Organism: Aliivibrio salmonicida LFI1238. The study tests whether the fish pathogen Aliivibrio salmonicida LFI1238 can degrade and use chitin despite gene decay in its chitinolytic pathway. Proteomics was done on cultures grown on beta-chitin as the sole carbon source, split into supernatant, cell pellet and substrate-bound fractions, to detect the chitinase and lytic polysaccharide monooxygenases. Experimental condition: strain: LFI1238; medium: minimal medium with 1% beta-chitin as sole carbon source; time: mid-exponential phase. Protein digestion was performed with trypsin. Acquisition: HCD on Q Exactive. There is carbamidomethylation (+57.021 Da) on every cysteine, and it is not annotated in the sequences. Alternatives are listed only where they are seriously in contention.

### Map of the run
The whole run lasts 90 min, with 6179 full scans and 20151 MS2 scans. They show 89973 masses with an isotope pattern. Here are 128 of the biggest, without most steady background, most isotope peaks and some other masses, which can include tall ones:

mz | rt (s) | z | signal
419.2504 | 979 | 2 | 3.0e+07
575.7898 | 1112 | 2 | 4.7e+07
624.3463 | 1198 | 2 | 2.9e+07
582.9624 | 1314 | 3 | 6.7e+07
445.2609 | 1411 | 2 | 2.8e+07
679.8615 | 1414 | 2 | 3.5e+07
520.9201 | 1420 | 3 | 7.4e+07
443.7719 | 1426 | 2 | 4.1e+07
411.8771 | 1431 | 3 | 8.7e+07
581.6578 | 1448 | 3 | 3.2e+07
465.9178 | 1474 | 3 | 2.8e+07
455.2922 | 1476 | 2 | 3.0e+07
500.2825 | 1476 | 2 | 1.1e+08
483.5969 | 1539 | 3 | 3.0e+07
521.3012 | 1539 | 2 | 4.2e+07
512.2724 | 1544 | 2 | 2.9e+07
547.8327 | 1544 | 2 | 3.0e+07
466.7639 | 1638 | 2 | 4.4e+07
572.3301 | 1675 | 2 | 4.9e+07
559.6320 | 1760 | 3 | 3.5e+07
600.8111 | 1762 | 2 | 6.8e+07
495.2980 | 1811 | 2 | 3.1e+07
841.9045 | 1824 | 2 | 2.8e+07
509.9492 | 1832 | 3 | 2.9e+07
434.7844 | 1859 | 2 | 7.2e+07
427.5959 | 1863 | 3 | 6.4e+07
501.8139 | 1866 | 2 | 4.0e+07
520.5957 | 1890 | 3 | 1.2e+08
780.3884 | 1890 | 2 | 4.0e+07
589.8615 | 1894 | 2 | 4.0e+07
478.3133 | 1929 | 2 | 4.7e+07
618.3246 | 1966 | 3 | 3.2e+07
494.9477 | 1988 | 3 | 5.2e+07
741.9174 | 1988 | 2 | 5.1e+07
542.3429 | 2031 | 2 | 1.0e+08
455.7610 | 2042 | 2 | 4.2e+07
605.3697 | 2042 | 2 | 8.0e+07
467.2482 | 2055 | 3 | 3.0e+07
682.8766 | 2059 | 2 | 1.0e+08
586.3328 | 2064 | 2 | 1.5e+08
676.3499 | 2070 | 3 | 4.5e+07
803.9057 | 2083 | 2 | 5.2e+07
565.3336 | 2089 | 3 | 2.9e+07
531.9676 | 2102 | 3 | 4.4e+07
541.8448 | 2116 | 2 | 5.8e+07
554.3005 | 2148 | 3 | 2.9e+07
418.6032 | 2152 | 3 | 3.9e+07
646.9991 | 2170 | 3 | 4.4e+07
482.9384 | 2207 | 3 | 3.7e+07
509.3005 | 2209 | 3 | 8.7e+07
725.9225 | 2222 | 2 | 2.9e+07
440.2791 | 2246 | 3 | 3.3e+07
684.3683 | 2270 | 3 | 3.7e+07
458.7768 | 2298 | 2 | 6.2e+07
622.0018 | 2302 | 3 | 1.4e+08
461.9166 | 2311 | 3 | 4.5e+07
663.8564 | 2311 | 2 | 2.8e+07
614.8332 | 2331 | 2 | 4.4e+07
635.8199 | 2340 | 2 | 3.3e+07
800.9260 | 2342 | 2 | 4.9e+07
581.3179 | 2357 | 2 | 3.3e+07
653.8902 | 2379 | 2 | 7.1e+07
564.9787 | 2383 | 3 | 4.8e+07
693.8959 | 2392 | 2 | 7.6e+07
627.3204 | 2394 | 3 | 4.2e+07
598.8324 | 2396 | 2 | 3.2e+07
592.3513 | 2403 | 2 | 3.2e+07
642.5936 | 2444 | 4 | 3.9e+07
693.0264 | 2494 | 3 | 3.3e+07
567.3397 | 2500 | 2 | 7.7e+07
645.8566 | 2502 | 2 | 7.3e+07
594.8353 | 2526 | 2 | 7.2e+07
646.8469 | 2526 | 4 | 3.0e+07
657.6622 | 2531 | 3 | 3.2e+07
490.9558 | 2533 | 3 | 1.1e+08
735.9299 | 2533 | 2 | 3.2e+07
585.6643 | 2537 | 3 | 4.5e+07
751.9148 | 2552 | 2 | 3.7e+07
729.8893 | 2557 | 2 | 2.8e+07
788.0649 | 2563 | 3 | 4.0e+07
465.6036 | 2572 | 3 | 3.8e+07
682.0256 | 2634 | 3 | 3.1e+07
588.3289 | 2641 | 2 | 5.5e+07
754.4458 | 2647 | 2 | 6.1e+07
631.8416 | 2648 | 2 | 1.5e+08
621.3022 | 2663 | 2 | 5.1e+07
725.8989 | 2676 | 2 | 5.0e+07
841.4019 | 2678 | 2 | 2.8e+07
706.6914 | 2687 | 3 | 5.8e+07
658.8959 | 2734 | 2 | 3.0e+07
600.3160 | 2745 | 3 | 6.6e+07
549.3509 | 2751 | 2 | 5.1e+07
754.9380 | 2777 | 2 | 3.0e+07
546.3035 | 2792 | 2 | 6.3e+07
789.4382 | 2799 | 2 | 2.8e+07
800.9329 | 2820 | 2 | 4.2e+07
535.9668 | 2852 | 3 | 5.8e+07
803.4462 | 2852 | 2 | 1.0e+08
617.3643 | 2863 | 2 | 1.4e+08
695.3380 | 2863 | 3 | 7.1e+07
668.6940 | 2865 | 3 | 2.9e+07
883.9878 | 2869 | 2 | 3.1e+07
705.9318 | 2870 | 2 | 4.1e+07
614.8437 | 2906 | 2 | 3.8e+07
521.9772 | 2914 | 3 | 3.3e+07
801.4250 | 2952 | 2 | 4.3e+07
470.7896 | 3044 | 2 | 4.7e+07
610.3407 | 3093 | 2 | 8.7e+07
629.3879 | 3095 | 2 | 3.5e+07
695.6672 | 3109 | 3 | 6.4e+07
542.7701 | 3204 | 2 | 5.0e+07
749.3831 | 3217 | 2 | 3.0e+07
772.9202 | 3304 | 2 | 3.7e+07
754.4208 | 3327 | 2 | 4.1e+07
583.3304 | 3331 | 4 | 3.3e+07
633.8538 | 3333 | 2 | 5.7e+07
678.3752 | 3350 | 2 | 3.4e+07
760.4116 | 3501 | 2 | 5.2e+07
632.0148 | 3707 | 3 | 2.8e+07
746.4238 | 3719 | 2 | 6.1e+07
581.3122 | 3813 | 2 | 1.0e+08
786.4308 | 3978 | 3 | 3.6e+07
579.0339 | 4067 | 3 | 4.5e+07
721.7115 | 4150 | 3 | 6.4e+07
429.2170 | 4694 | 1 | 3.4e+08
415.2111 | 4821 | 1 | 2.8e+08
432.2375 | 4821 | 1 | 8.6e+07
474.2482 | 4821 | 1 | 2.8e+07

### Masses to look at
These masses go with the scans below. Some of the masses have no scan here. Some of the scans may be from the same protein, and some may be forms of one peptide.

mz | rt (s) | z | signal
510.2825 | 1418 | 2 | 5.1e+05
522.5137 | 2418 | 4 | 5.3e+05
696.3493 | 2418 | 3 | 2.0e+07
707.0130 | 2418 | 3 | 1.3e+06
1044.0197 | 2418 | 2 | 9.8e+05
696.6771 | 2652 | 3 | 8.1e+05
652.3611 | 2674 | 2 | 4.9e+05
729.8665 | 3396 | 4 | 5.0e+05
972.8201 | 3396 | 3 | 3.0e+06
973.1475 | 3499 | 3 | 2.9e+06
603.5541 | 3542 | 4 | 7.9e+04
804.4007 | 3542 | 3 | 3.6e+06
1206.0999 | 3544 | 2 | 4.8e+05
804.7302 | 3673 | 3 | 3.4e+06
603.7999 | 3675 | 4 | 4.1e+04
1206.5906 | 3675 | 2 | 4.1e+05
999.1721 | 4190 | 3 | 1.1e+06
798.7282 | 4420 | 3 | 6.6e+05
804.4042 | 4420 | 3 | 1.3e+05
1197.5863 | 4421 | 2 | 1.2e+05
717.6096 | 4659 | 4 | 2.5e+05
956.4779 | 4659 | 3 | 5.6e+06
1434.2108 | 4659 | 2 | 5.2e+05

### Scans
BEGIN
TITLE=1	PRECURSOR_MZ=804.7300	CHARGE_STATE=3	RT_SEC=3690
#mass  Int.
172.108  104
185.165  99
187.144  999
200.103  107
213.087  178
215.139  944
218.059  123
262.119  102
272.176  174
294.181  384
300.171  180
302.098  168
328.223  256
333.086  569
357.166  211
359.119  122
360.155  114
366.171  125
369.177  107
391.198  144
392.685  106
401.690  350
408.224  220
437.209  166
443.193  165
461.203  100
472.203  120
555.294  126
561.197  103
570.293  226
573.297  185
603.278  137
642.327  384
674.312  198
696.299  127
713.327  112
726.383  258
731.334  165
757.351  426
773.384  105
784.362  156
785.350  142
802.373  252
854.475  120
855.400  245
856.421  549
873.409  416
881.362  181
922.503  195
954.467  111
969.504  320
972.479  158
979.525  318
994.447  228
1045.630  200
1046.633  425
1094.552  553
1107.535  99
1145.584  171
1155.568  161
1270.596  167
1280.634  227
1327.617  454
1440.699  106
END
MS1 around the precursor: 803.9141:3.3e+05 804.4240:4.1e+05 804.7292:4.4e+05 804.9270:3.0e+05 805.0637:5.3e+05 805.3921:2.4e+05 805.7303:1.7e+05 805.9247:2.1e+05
Call: QAPDFTAAAVLGN(deam)GEIVDSFNFK
Conf.: 99%
Assignments:
  172.11 a2
  200.10 b2
  294.18 y2
  302.10 internal N(deam)GE
  359.12 internal GN(deam)GE
  360.16 internal PDF
  391.20 y3-17
  408.22 y3
  461.20 internal PDFT
  555.29 y4
  603.28 internal PDFTAA
  642.33 y5
  713.33 b7-18
  731.33 b7
  757.35 y6
  784.36 b8-18
  785.35 b8-17
  802.37 b8
  855.40 b9-18
  856.42 y7
  873.41 b9
  954.47 b10-18
  969.50 y8
  972.48 b10
  1155.57 y10
  1270.60 y11
  1327.62 y12
  1440.70 y13

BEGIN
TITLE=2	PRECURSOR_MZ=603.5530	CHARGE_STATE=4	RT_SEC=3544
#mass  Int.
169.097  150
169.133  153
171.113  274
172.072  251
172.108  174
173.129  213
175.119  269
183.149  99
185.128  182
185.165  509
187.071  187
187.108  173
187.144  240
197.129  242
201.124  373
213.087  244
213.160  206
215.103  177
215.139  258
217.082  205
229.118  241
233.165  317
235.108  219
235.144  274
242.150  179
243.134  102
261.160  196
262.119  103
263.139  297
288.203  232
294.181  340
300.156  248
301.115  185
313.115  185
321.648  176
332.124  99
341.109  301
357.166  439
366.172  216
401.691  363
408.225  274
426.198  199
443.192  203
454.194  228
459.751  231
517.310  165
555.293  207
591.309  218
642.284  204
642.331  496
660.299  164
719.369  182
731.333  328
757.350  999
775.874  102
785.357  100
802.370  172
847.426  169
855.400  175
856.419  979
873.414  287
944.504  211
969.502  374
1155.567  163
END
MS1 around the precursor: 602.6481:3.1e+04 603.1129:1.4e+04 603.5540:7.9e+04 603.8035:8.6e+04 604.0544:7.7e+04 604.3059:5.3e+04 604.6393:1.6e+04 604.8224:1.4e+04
Against scan 1, the neutral mass is about 0.99 Da lighter. Shared peaks include that scan's y2, y3, y4, y5, y6, y7, y8 and y10.
Call: QAPDFTAAAVLGNGEIVDSFNFK
Conf.: 99%
Assignments:
  172.11 a2
  242.15 internal AAV
  294.18 y2
  300.16 internal GEI
  301.12 internal NGE
  408.23 y3
  555.29 y4
  642.28 b6-18
  642.33 y5
  660.30 b6
  731.33 b7
  757.35 y6
  802.37 b8
  855.40 b9-18
  856.42 y7
  873.41 b9
  969.50 y8
  1155.57 y10

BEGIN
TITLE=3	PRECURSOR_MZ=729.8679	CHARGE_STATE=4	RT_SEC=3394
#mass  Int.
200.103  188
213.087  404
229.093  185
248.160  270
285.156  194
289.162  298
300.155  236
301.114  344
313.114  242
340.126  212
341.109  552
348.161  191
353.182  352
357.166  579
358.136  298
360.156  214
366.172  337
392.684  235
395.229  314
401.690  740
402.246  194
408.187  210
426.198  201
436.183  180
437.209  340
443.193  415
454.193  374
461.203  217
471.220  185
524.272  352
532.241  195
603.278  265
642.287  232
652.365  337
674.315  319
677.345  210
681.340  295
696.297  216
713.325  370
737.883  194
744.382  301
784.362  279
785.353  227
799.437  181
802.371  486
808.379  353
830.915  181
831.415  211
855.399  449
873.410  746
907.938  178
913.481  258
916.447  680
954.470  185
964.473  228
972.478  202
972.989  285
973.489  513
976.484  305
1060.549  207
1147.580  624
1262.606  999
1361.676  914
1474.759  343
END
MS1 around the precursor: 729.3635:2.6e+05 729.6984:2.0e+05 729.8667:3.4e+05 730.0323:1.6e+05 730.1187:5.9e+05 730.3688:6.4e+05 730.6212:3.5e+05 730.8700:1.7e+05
Compared with scan 2, this peptide measures about 505.26 Da heavier. The peaks in common include scan 2's b8 and b9. Shifted by that mass: that scan's y2 to 799.44 (y6 here), y3 to 913.48 (y7 here), y4 to 1060.55 (y8 here), y5 to 1147.58 (y9 here), y6 to 1262.61 (y10 here).
Call: QAPDFTAAAVLGNGEIVDSFNFKEFTK
Conf.: 99%
Assignments:
  200.10 b2
  213.09 internal PD
  229.09 internal GNG
  248.16 y2
  285.16 internal LGN
  300.16 internal GEI
  301.11 internal NGE
  358.14 internal GNGE
  360.16 internal PDF
  395.23 y3
  461.20 internal PDFT
  524.27 y4
  532.24 internal PDFTA
  603.28 internal PDFTAA
  642.29 b6-18
  652.37 y5
  681.34 y11^2+
  713.33 b7-18
  737.88 y12^2+
  784.36 b8-18
  785.35 b8-17
  799.44 y6
  802.37 b8
  830.92 y14^2+
  831.42 y14^2+ 13C
  855.40 b9-18
  873.41 b9
  907.94 y16-17^2+
  913.48 y7
  916.45 y16^2+
  954.47 b10-18
  964.47 y17-17^2+
  972.48 b10
  972.99 y17^2+
  973.49 y17^2+ 13C
  1060.55 y8
  1147.58 y9
  1262.61 y10
  1361.68 y11
  1474.76 y12

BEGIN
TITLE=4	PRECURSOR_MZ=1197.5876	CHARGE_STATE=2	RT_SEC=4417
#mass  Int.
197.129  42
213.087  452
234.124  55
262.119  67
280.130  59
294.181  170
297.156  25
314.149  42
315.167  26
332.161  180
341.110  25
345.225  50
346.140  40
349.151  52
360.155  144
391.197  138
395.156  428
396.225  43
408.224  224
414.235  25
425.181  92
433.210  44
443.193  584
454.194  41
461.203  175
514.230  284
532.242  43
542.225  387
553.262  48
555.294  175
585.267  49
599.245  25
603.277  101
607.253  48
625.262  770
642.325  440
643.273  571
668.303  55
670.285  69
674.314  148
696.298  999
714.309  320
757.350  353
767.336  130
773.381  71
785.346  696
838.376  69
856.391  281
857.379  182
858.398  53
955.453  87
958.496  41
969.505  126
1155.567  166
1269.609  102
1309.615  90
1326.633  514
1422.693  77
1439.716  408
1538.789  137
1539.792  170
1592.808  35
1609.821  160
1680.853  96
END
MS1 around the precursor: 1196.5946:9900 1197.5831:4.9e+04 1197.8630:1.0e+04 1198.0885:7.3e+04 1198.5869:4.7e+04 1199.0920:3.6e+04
Compared with scan 2, the neutral mass is about 17.02 Da lighter. Recurring here: scan 2's y2, y3, y4, y5, y6, y8 and y10. Moved by the same mass: scan 2's b6 to 643.27, b7 to 714.31, b8 to 785.35, b9 to 856.39.
Call: (pyro)-QAPDFTAAAVLGNGEIVDSFNFK
Conf.: 99%
Assignments:
  213.09 internal PD
  262.12 b3-18
  280.13 b3
  294.18 y2
  315.17 internal TAAA
  349.15 internal SFN
  360.16 internal PDF
  391.20 y3-17
  395.16 b4
  408.22 y3
  461.20 internal PDFT
  514.23 a5
  532.24 internal PDFTA
  542.23 b5
  555.29 y4
  603.28 internal PDFTAA
  625.26 b6-18
  642.33 y5
  643.27 b6
  696.30 b7-18
  714.31 b7
  757.35 y6
  767.34 b8-18
  785.35 b8
  838.38 b9-18
  856.39 b9
  955.45 b10
  969.51 y8
  1155.57 y10
  1269.61 y11
  1309.62 y12-17
  1326.63 y12
  1422.69 y13-17
  1439.72 y13
  1538.79 y14
  1539.79 y14 13C
  1592.81 y15-17
  1609.82 y15
  1680.85 y16

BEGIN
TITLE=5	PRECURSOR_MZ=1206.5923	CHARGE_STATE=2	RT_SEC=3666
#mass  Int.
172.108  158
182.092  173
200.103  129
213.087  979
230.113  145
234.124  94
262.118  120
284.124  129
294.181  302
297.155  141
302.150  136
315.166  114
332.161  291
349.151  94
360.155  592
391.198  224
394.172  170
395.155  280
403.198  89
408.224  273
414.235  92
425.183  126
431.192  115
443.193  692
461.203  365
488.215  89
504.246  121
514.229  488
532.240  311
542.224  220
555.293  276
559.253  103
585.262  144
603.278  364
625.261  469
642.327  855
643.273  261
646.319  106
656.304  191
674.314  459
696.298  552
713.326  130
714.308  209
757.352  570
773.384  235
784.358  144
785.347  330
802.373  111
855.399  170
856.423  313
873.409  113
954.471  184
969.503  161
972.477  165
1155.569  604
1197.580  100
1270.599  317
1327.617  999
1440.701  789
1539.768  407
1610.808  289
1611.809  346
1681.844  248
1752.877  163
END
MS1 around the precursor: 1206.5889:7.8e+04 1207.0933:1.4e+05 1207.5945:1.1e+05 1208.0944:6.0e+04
The same neutral mass as scan 1, in a different charge state and at about the same time. Recurring here: scan 1's y5, y6, y7, y8, y10, y11, y12 and y13.
Call: QAPDFTAAAVLGN(deam)GEIVDSFNFK
Conf.: 99%
Assignments:
  172.11 a2
  182.09 b2-18
  200.10 b2
  213.09 internal PD
  234.12 internal FN-28
  262.12 internal FN
  284.12 internal APD
  294.18 y2
  297.16 b3
  315.17 internal TAAA
  349.15 internal SFN
  360.16 internal PDF
  391.20 y3-17
  394.17 b4-18
  395.16 b4-17
  408.22 y3
  431.19 internal APDF
  461.20 internal PDFT
  532.24 internal PDFTA
  542.22 b5-17
  555.29 y4
  559.25 b5
  603.28 internal PDFTAA
  642.33 y5
  643.27 b6-17
  713.33 b7-18
  714.31 b7-17
  757.35 y6
  784.36 b8-18
  785.35 b8-17
  802.37 b8
  855.40 b9-18
  856.42 y7
  873.41 b9
  954.47 b10-18
  969.50 y8
  972.48 b10
  1155.57 y10
  1197.58 precursor-18^2+
  1270.60 y11
  1327.62 y12
  1440.70 y13
  1539.77 y14
  1610.81 y15
  1611.81 y15 13C
  1681.84 y16
  1752.88 y17

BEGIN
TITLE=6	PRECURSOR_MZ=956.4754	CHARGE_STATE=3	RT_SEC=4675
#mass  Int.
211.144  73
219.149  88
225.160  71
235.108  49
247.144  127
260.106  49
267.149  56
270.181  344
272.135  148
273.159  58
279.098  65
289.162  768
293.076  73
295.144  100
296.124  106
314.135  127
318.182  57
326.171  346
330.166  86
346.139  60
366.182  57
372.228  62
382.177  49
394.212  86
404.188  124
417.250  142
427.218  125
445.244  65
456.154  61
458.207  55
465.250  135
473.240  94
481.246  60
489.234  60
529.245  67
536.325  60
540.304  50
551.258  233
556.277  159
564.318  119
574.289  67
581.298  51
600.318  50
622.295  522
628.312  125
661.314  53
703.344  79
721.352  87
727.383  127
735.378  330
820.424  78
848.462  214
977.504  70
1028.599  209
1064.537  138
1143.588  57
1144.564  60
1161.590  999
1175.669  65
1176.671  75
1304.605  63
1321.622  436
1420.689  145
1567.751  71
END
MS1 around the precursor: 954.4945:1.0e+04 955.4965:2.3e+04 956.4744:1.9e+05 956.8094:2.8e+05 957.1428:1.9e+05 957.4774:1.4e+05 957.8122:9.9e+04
Call: AVVFFYPLDFTFVCPSELIAFDNR
Conf.: 99%
Assignments:
  211.14 internal PL
  219.15 internal VF-28
  247.14 internal VF
  260.11 internal VC
  267.15 internal FF-28
  270.18 b3
  272.14 y2-17
  289.16 y2
  295.14 internal FF
  296.12 internal PSE-18
  314.14 internal PSE
  326.17 internal PLD
  330.17 internal SEL
  394.21 internal VFF
  404.19 y3
  417.25 b4
  427.22 internal PSEL
  458.21 internal FFY
  473.24 internal PLDF
  489.23 internal YPLD
  536.33 a5
  540.30 internal PSELI
  551.26 y4
  564.32 b5
  574.29 internal PLDFT
  581.30 y10^2+
  622.30 y5
  661.31 y11^2+
  721.35 internal PLDFTF
  727.38 b6
  735.38 y6
  848.46 y7
  977.50 y8
  1064.54 y9
  1143.59 y10-18
  1144.56 y10-17
  1161.59 y10
  1304.61 y11-17
  1321.62 y11
  1420.69 y12
  1567.75 y13

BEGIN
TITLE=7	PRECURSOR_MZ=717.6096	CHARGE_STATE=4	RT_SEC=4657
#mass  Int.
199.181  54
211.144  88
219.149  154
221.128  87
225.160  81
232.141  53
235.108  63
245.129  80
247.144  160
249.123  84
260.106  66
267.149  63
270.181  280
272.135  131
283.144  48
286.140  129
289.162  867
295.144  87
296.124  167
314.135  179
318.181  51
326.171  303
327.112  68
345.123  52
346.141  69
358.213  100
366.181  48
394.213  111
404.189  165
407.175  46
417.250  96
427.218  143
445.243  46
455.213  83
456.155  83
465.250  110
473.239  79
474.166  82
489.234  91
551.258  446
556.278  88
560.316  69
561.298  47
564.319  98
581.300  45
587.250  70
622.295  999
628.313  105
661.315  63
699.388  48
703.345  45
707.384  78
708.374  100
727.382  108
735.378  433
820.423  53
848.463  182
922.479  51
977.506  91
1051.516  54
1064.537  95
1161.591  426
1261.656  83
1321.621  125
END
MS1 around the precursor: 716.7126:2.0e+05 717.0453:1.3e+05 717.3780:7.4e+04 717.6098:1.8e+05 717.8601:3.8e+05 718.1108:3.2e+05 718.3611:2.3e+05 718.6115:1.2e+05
The same neutral mass as scan 6, at another charge and at about the same time. Recurring here: scan 6's y6, y7, y8, y9, y10, y10^2+, y11 and y11^2+.
Call: AVVFFYPLDFTFVCPSELIAFDNR
Conf.: 99%
Assignments:
  211.14 internal PL
  219.15 internal VF-28
  221.13 internal FT-28
  247.14 internal VF
  249.12 internal FT
  260.11 internal VC
  267.15 internal FF-28
  270.18 b3
  272.14 y2-17
  289.16 y2
  295.14 internal FF
  296.12 internal PSE-18
  314.14 internal PSE
  326.17 internal PLD
  327.11 internal CPS-18
  345.12 internal CPS
  394.21 internal VFF
  404.19 y3
  407.18 internal FVC
  417.25 b4
  427.22 internal PSEL
  473.24 internal PLDF
  474.17 internal CPSE
  489.23 internal YPLD
  551.26 y4
  564.32 b5
  581.30 y10^2+
  622.30 y5
  661.32 y11^2+
  699.39 a6
  727.38 b6
  735.38 y6
  848.46 y7
  977.51 y8
  1064.54 y9
  1161.59 y10
  1321.62 y11

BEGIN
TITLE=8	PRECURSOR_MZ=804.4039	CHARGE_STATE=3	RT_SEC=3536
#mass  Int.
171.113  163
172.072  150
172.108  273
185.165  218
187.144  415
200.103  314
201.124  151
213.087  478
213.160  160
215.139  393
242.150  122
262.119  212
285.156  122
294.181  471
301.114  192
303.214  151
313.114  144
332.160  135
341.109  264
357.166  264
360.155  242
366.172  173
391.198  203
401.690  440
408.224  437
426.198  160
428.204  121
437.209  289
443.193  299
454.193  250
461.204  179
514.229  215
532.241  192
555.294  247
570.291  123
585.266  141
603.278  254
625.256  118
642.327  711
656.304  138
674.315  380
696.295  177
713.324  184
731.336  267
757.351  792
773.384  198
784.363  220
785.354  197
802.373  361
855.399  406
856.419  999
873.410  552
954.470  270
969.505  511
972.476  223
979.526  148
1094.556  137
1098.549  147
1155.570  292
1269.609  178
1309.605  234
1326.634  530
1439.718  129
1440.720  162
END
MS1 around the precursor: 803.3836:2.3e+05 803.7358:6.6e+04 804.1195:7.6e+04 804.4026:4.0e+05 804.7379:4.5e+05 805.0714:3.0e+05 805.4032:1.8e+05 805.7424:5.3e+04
The same neutral mass as scan 2, at another charge and at about the same time. The peaks in common include that scan's y2, y3, y4, y5, y6, y7, y8 and y10.
Call: QAPDFTAAAVLGNGEIVDSFNFK
Conf.: 99%
Assignments:
  171.11 internal AV
  172.07 internal GN
  172.11 a2
  185.17 internal VL-28
  200.10 b2
  213.09 internal PD
  213.16 internal VL
  242.15 internal AAV
  262.12 internal FN
  285.16 internal LGN
  294.18 y2
  301.11 internal NGE
  360.16 internal PDF
  391.20 y3-17
  408.22 y3
  461.20 internal PDFT
  532.24 internal PDFTA
  555.29 y4
  603.28 internal PDFTAA
  642.33 y5
  713.32 b7-18
  731.34 b7
  757.35 y6
  784.36 b8-18
  785.35 b8-17
  802.37 b8
  855.40 b9-18
  856.42 y7
  873.41 b9
  954.47 b10-18
  969.51 y8
  972.48 b10
  1098.55 y9
  1155.57 y10
  1269.61 y11
  1309.61 y12-17
  1326.63 y12
  1439.72 y13
  1440.72 y13 13C

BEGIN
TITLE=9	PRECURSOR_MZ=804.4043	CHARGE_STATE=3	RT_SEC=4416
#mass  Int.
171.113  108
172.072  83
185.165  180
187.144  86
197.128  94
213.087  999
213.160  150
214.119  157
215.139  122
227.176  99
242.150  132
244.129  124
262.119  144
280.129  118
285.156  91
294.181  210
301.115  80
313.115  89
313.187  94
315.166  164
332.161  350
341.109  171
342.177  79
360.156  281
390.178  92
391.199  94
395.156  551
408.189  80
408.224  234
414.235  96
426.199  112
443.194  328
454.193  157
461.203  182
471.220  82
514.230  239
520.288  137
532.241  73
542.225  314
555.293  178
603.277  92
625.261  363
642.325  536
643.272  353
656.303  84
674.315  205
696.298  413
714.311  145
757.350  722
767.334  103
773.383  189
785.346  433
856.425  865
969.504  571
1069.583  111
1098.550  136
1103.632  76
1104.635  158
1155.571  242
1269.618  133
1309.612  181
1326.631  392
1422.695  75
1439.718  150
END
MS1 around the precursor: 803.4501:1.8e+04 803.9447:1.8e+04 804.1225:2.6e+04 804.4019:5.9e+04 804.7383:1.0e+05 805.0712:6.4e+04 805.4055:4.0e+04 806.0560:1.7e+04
Same precursor as scan 8, but 15 min later. Shared peaks include scan 8's y6, y7, y8, y9, y10, y11, y12 and y13.
Call: QAPDFTAAAVLGNGEIVDSFNFK
Conf.: 99%
Assignments:
  171.11 internal AV
  172.07 internal GN
  185.17 internal VL-28
  213.09 internal PD
  213.16 internal VL
  214.12 internal AAA
  242.15 internal AAV
  244.13 internal TAA
  262.12 internal FN
  280.13 b3-17
  285.16 internal LGN
  294.18 y2
  301.12 internal NGE
  313.19 internal AAAV
  315.17 internal TAAA
  342.18 internal LGNG
  360.16 internal PDF
  391.20 y3-17
  395.16 b4-17
  408.22 y3
  461.20 internal PDFT
  532.24 internal PDFTA
  542.23 b5-17
  555.29 y4
  603.28 internal PDFTAA
  642.33 y5
  643.27 b6-17
  714.31 b7-17
  757.35 y6
  785.35 b8-17
  856.43 y7
  969.50 y8
  1098.55 y9
  1155.57 y10
  1269.62 y11
  1309.61 y12-17
  1326.63 y12
  1422.70 y13-17
  1439.72 y13

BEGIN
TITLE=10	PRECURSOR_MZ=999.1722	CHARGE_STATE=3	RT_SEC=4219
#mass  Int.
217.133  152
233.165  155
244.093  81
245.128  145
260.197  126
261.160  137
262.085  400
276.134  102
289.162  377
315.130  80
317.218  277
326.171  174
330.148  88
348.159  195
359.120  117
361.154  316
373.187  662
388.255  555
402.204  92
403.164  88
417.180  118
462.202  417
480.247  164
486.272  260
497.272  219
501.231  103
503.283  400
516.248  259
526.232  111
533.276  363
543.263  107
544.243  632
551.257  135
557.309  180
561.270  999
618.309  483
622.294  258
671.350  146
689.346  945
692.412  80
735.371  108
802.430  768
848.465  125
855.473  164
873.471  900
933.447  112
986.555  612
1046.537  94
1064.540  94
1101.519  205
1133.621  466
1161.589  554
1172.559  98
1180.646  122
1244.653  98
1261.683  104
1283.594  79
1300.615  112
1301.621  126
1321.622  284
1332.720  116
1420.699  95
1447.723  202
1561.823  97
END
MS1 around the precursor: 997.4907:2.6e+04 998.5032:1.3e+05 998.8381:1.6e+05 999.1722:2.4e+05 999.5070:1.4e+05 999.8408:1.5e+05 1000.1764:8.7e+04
Compared with scan 7, this peptide measures about 128.09 Da heavier. Shared peaks include that scan's y2, y4, y5, y6, y7, y9, y10 and y11. Shifted by that mass: that scan's b5 to 692.41 (b6 here), b6 to 855.47 (b7 here).
Call: KAVVFFYPLDFTFVCPSELIAFDNR
Conf.: 99%
Assignments:
  276.13 y4^2+
  289.16 y2
  480.25 y8-18^2+
  551.26 y4
  622.29 y5
  692.41 b6
  735.37 y6
  848.47 y7
  855.47 b7
  1046.54 y9-18
  1064.54 y9
  1161.59 y10
  1180.65 b10
  1321.62 y11
  1420.70 y12

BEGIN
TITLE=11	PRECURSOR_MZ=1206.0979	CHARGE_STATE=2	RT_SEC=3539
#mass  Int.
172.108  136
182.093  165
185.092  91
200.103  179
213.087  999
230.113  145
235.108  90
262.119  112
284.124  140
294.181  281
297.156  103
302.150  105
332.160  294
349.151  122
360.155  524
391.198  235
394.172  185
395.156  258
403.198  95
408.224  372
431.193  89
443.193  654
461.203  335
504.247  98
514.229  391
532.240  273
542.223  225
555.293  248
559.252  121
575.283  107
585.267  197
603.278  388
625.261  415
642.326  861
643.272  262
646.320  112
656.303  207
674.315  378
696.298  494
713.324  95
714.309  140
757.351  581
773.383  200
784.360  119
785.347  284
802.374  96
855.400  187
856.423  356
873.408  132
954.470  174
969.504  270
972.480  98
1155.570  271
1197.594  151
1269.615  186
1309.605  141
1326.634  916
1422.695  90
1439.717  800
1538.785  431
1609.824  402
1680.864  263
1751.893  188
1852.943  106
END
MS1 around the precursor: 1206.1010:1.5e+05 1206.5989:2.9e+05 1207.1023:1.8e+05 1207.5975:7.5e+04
The same neutral mass as scan 2, at another charge and at about the same time. Recurring here: that scan's y2, y3, y4, y5, y6, y7, y8 and y10.
Call: QAPDFTAAAVLGNGEIVDSFNFK
Conf.: 99%
Assignments:
  172.11 a2
  182.09 b2-18
  185.09 internal PD-28
  200.10 b2
  213.09 internal PD
  235.11 internal SF
  262.12 internal FN
  284.12 internal APD
  294.18 y2
  297.16 b3
  349.15 internal SFN
  360.16 internal PDF
  391.20 y3-17
  394.17 b4-18
  395.16 b4-17
  408.22 y3
  431.19 internal APDF
  461.20 internal PDFT
  532.24 internal PDFTA
  542.22 b5-17
  555.29 y4
  559.25 b5
  603.28 internal PDFTAA
  642.33 y5
  643.27 b6-17
  713.32 b7-18
  714.31 b7-17
  757.35 y6
  784.36 b8-18
  785.35 b8-17
  802.37 b8
  855.40 b9-18
  856.42 y7
  873.41 b9
  954.47 b10-18
  969.50 y8
  972.48 b10
  1155.57 y10
  1197.59 precursor-17^2+
  1269.62 y11
  1309.61 y12-17
  1326.63 y12
  1422.70 y13-17
  1439.72 y13
  1538.79 y14
  1609.82 y15
  1680.86 y16
  1751.89 y17
  1852.94 y18

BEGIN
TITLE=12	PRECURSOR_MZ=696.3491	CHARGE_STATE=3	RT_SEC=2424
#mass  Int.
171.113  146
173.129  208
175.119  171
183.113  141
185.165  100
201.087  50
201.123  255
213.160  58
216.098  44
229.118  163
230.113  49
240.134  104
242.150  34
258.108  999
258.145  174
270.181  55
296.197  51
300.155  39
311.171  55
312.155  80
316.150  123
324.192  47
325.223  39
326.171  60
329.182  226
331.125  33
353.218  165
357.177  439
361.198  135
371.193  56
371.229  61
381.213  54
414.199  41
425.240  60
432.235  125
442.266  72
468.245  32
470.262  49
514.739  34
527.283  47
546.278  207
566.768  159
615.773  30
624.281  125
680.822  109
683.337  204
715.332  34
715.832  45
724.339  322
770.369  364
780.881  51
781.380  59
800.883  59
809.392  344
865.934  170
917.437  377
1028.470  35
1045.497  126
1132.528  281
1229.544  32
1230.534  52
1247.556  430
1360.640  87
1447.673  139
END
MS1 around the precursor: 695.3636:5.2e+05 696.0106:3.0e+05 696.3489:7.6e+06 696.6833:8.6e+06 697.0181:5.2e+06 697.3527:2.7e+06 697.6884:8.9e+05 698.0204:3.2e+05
Call: GAEVIGISIDSQFSHNAWR
Conf.: 99%
Assignments:
  171.11 internal IG
  173.13 internal IS-28
  175.12 y1
  183.11 internal IS-18
  185.17 internal VI-28
  201.09 internal AE
  201.12 internal IS
  213.16 internal VI
  216.10 internal SQ
  229.12 internal EV
  230.11 a3
  240.13 internal GIS-18
  258.11 b3
  258.15 internal GIS
  270.18 internal VIG
  300.16 internal AEV
  316.15 internal SID
  329.18 a4
  331.13 internal DSQ
  357.18 b4
  361.20 y2
  371.23 internal IGIS
  432.24 y3
  442.27 a5
  470.26 b5
  514.74 y8-17^2+
  527.28 b6
  546.28 y4
  566.77 y9^2+
  615.77 y10-17^2+
  624.28 y10^2+
  680.82 y11^2+
  683.34 y5
  715.33 y12-18^2+
  715.83 y12-17^2+
  724.34 y12^2+
  770.37 y6
  780.88 y13^2+
  781.38 y13^2+ 13C
  800.88 y14-17^2+
  809.39 y14^2+
  865.93 y15^2+
  917.44 y7
  1028.47 y8-17
  1045.50 y8
  1132.53 y9
  1229.54 y10-18
  1230.53 y10-17
  1247.56 y10
  1360.64 y11
  1447.67 y12

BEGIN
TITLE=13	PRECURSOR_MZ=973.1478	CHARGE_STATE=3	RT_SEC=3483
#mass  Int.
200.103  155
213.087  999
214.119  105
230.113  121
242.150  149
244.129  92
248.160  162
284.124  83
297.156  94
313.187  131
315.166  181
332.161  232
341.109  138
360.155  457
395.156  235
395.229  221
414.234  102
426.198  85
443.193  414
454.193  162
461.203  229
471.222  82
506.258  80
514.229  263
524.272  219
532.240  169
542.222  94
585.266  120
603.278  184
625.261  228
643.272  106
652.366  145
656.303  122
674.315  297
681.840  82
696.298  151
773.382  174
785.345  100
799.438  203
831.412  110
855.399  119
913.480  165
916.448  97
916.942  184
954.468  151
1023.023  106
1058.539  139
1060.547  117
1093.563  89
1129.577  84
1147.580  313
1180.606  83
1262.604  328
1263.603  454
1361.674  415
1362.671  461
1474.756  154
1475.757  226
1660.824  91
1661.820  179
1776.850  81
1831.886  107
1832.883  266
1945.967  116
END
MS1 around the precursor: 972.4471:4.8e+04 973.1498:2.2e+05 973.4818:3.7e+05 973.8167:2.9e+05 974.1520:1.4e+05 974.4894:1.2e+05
Against scan 3, this peptide measures about 0.98 Da heavier. Shared peaks include scan 3's y5, y6, y7, y8, y9, y10, y11 and y12. Shifted by that mass, divided by the ion's charge: that scan's y16^2+ to 916.94.
Call: QAPDFTAAAVLGN(deam)GEIVDSFNFKEFTK
Conf.: 80%
Assignments:
  200.10 b2
  214.12 internal AAA
  242.15 internal AAV
  244.13 internal TAA
  248.16 y2
  284.12 internal APD
  297.16 b3
  313.19 internal AAAV
  315.17 internal TAAA
  360.16 internal PDF
  395.16 b4-17
  395.23 y3
  461.20 internal PDFT
  506.26 y4-18
  524.27 y4
  532.24 internal PDFTA
  542.22 b5-17
  603.28 internal PDFTAA
  643.27 b6-17
  652.37 y5
  785.35 b8-17
  799.44 y6
  855.40 b9-18
  913.48 y7
  916.94 y16^2+
  954.47 b10-18
  1023.02 y18^2+
  1058.54 y19^2+
  1060.55 y8
  1129.58 y21^2+
  1147.58 y9
  1262.60 y10
  1263.60 y10 13C
  1361.67 y11
  1362.67 y11 13C
  1474.76 y12
  1475.76 y12 13C
  1660.82 y14
  1661.82 y14 13C
  1832.88 y16
  1945.97 y17

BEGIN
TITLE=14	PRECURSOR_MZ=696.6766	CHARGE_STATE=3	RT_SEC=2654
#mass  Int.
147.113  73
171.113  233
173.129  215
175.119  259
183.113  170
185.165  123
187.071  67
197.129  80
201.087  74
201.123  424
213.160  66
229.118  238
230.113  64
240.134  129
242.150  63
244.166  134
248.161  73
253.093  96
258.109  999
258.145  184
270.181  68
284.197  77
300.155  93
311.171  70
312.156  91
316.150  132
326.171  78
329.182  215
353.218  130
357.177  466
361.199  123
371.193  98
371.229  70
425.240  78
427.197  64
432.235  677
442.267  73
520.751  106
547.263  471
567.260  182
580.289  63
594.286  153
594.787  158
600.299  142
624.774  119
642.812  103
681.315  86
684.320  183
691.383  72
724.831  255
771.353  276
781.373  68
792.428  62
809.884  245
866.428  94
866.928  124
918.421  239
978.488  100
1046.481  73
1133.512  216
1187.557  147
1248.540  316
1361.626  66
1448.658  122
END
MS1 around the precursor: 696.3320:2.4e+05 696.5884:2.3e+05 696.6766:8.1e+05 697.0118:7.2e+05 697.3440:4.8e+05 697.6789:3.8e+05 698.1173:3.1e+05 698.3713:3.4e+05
Relative to scan 12, the neutral mass is about 0.98 Da heavier. Shared peaks include that scan's b3, b4, y1, y2 and y3. Moved by the same mass: scan 12's y4 to 547.26, y5 to 684.32, y6 to 771.35, y7 to 918.42, y8 to 1046.48.
Call: GAEVIGISIDSQFSHN(deam)AWR
Conf.: 99%
Assignments:
  171.11 internal IG
  173.13 internal IS-28
  175.12 y1
  183.11 internal IS-18
  185.17 internal VI-28
  187.07 internal N(deam)A
  201.09 internal AE
  201.12 internal IS
  213.16 internal VI
  229.12 internal EV
  230.11 a3
  240.13 internal GIS-18
  253.09 internal HN(deam)
  258.11 b3
  258.15 internal GIS
  270.18 internal VIG
  284.20 internal IGI
  300.16 internal AEV
  316.15 internal SID
  329.18 a4
  357.18 b4
  361.20 y2
  371.23 internal IGIS
  432.24 y3
  547.26 y4
  567.26 y9^2+
  624.77 y10^2+
  681.32 y11^2+
  684.32 y5
  724.83 y12^2+
  771.35 y6
  781.37 y13^2+
  809.88 y14^2+
  866.43 y15^2+
  866.93 y15^2+ 13C
  918.42 y7
  1046.48 y8
  1133.51 y9
  1248.54 y10
  1361.63 y11
  1448.66 y12

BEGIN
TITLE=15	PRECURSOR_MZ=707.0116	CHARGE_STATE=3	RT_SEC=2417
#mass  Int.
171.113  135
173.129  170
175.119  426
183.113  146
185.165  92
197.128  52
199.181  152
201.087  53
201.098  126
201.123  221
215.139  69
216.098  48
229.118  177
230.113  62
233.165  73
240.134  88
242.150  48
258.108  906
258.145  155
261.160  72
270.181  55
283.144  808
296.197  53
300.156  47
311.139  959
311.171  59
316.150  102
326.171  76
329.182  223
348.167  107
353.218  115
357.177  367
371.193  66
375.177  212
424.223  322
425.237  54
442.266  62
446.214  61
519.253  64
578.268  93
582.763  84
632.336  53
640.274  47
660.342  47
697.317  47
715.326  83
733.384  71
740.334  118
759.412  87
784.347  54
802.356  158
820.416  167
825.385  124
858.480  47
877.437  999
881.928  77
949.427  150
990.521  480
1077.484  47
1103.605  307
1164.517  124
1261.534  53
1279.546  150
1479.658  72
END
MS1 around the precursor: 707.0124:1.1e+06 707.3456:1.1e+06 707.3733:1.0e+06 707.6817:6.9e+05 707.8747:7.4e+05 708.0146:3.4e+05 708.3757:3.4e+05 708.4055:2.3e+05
Compared with scan 12, the neutral mass is about 31.99 Da heavier. Recurring here: scan 12's b3, b4 and y1. Shifted by that mass: scan 12's y4 to 578.27, y5 to 715.33, y6 to 802.36, y7 to 949.43, y8 to 1077.48.
Call: GAEVIGISIDSQFSHNAW(diox)R
Conf.: 85%
Assignments:
  175.12 y1
  230.11 a3
  240.13 internal GIS-18
  258.11 b3
  258.15 internal GIS
  270.18 internal VIG
  300.16 internal AEV
  316.15 internal SID
  329.18 a4
  357.18 b4
  375.18 y2-18
  446.21 y3-18
  578.27 y4
  582.76 y9^2+
  640.27 y10^2+
  715.33 y5
  740.33 y12^2+
  784.35 y6-18
  802.36 y6
  825.39 y14^2+
  881.93 y15^2+
  949.43 y7
  1077.48 y8
  1164.52 y9
  1261.53 y10-18
  1279.55 y10
  1479.66 y12

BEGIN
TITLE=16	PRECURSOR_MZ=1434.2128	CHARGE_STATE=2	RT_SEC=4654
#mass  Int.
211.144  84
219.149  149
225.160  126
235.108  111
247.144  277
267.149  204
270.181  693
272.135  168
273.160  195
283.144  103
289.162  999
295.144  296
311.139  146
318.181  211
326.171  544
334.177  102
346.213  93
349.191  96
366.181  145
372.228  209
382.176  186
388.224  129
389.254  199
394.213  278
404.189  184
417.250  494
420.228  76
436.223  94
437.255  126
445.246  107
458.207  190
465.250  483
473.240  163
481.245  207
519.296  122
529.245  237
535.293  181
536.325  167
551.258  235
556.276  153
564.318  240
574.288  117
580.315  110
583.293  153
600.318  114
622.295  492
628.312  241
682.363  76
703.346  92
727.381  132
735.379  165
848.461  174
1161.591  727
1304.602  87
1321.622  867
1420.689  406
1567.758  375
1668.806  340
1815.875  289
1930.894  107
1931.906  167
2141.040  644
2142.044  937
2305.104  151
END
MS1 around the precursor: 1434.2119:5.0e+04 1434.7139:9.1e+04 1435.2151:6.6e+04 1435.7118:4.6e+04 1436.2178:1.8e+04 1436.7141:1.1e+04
Same neutral mass as scan 7, at another charge and at about the same time. The peaks in common include scan 7's y2, y3, y4, y5, y6, y7, y10 and y11.
Call: AVVFFYPLDFTFVCPSELIAFDNR
Conf.: 99%
Assignments:
  211.14 internal PL
  219.15 internal VF-28
  247.14 internal VF
  267.15 internal FF-28
  270.18 b3
  272.14 y2-17
  283.14 internal FY-28
  289.16 y2
  295.14 internal FF
  311.14 internal FY
  326.17 internal PLD
  346.21 internal VVF
  389.25 a4
  394.21 internal VFF
  404.19 y3
  417.25 b4
  458.21 internal FFY
  473.24 internal PLDF
  536.33 a5
  551.26 y4
  564.32 b5
  574.29 internal PLDFT
  622.30 y5
  727.38 b6
  735.38 y6
  848.46 y7
  1161.59 y10
  1304.60 y11-17
  1321.62 y11
  1420.69 y12
  1567.76 y13
  1668.81 y14
  1815.88 y15
  1930.89 y16
  1931.91 y16 13C
  2141.04 y18
  2142.04 y18 13C

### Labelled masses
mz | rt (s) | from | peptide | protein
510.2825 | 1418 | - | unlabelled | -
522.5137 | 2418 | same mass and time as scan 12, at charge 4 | GAEVIGISIDSQFSHNAWR | Thioredoxin peroxidase (B6EK71)
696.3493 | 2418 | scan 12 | GAEVIGISIDSQFSHNAWR | Thioredoxin peroxidase (B6EK71)
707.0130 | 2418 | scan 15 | GAEVIGISIDSQFSHNAW(diox)R | Thioredoxin peroxidase (B6EK71)
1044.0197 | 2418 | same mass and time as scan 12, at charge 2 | GAEVIGISIDSQFSHNAWR | Thioredoxin peroxidase (B6EK71)
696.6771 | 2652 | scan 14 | GAEVIGISIDSQFSHN(deam)AWR | Thioredoxin peroxidase (B6EK71)
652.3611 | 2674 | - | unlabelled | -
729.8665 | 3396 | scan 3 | QAPDFTAAAVLGNGEIVDSFNFKEFTK | Thioredoxin peroxidase (B6EK71)
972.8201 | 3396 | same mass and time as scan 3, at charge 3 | QAPDFTAAAVLGNGEIVDSFNFKEFTK | Thioredoxin peroxidase (B6EK71)
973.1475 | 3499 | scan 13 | QAPDFTAAAVLGN(deam)GEIVDSFNFKEFTK (uncertain) | Thioredoxin peroxidase (B6EK71), if the peptide is right
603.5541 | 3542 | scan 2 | QAPDFTAAAVLGNGEIVDSFNFK | Thioredoxin peroxidase (B6EK71)
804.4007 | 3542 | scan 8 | QAPDFTAAAVLGNGEIVDSFNFK | Thioredoxin peroxidase (B6EK71)
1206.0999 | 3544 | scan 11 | QAPDFTAAAVLGNGEIVDSFNFK | Thioredoxin peroxidase (B6EK71)
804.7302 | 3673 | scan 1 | QAPDFTAAAVLGN(deam)GEIVDSFNFK | Thioredoxin peroxidase (B6EK71)
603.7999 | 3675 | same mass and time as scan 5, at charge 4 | QAPDFTAAAVLGN(deam)GEIVDSFNFK | Thioredoxin peroxidase (B6EK71)
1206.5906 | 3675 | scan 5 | QAPDFTAAAVLGN(deam)GEIVDSFNFK | Thioredoxin peroxidase (B6EK71)
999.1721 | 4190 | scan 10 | KAVVFFYPLDFTFVCPSELIAFDNR | Thioredoxin peroxidase (B6EK71)
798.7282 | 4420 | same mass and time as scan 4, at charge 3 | (pyro)-QAPDFTAAAVLGNGEIVDSFNFK | Thioredoxin peroxidase (B6EK71)
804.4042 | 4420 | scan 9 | QAPDFTAAAVLGNGEIVDSFNFK | Thioredoxin peroxidase (B6EK71)
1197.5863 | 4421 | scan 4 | (pyro)-QAPDFTAAAVLGNGEIVDSFNFK | Thioredoxin peroxidase (B6EK71)
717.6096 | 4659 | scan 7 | AVVFFYPLDFTFVCPSELIAFDNR | Thioredoxin peroxidase (B6EK71)
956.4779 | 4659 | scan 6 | AVVFFYPLDFTFVCPSELIAFDNR | Thioredoxin peroxidase (B6EK71)
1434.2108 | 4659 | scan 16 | AVVFFYPLDFTFVCPSELIAFDNR | Thioredoxin peroxidase (B6EK71)

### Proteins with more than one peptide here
- Scans 1, 2, 3, 4, 5, 6, 7, 8, 9, 10, 11, 12, 14, 15 and 16: 5 peptides of Thioredoxin peroxidase (VSAL_I2441, B6EK71). These scans cover residues 7-33, 36-60 and 68-86 of its 202 residues. Scan 13 may belong here too.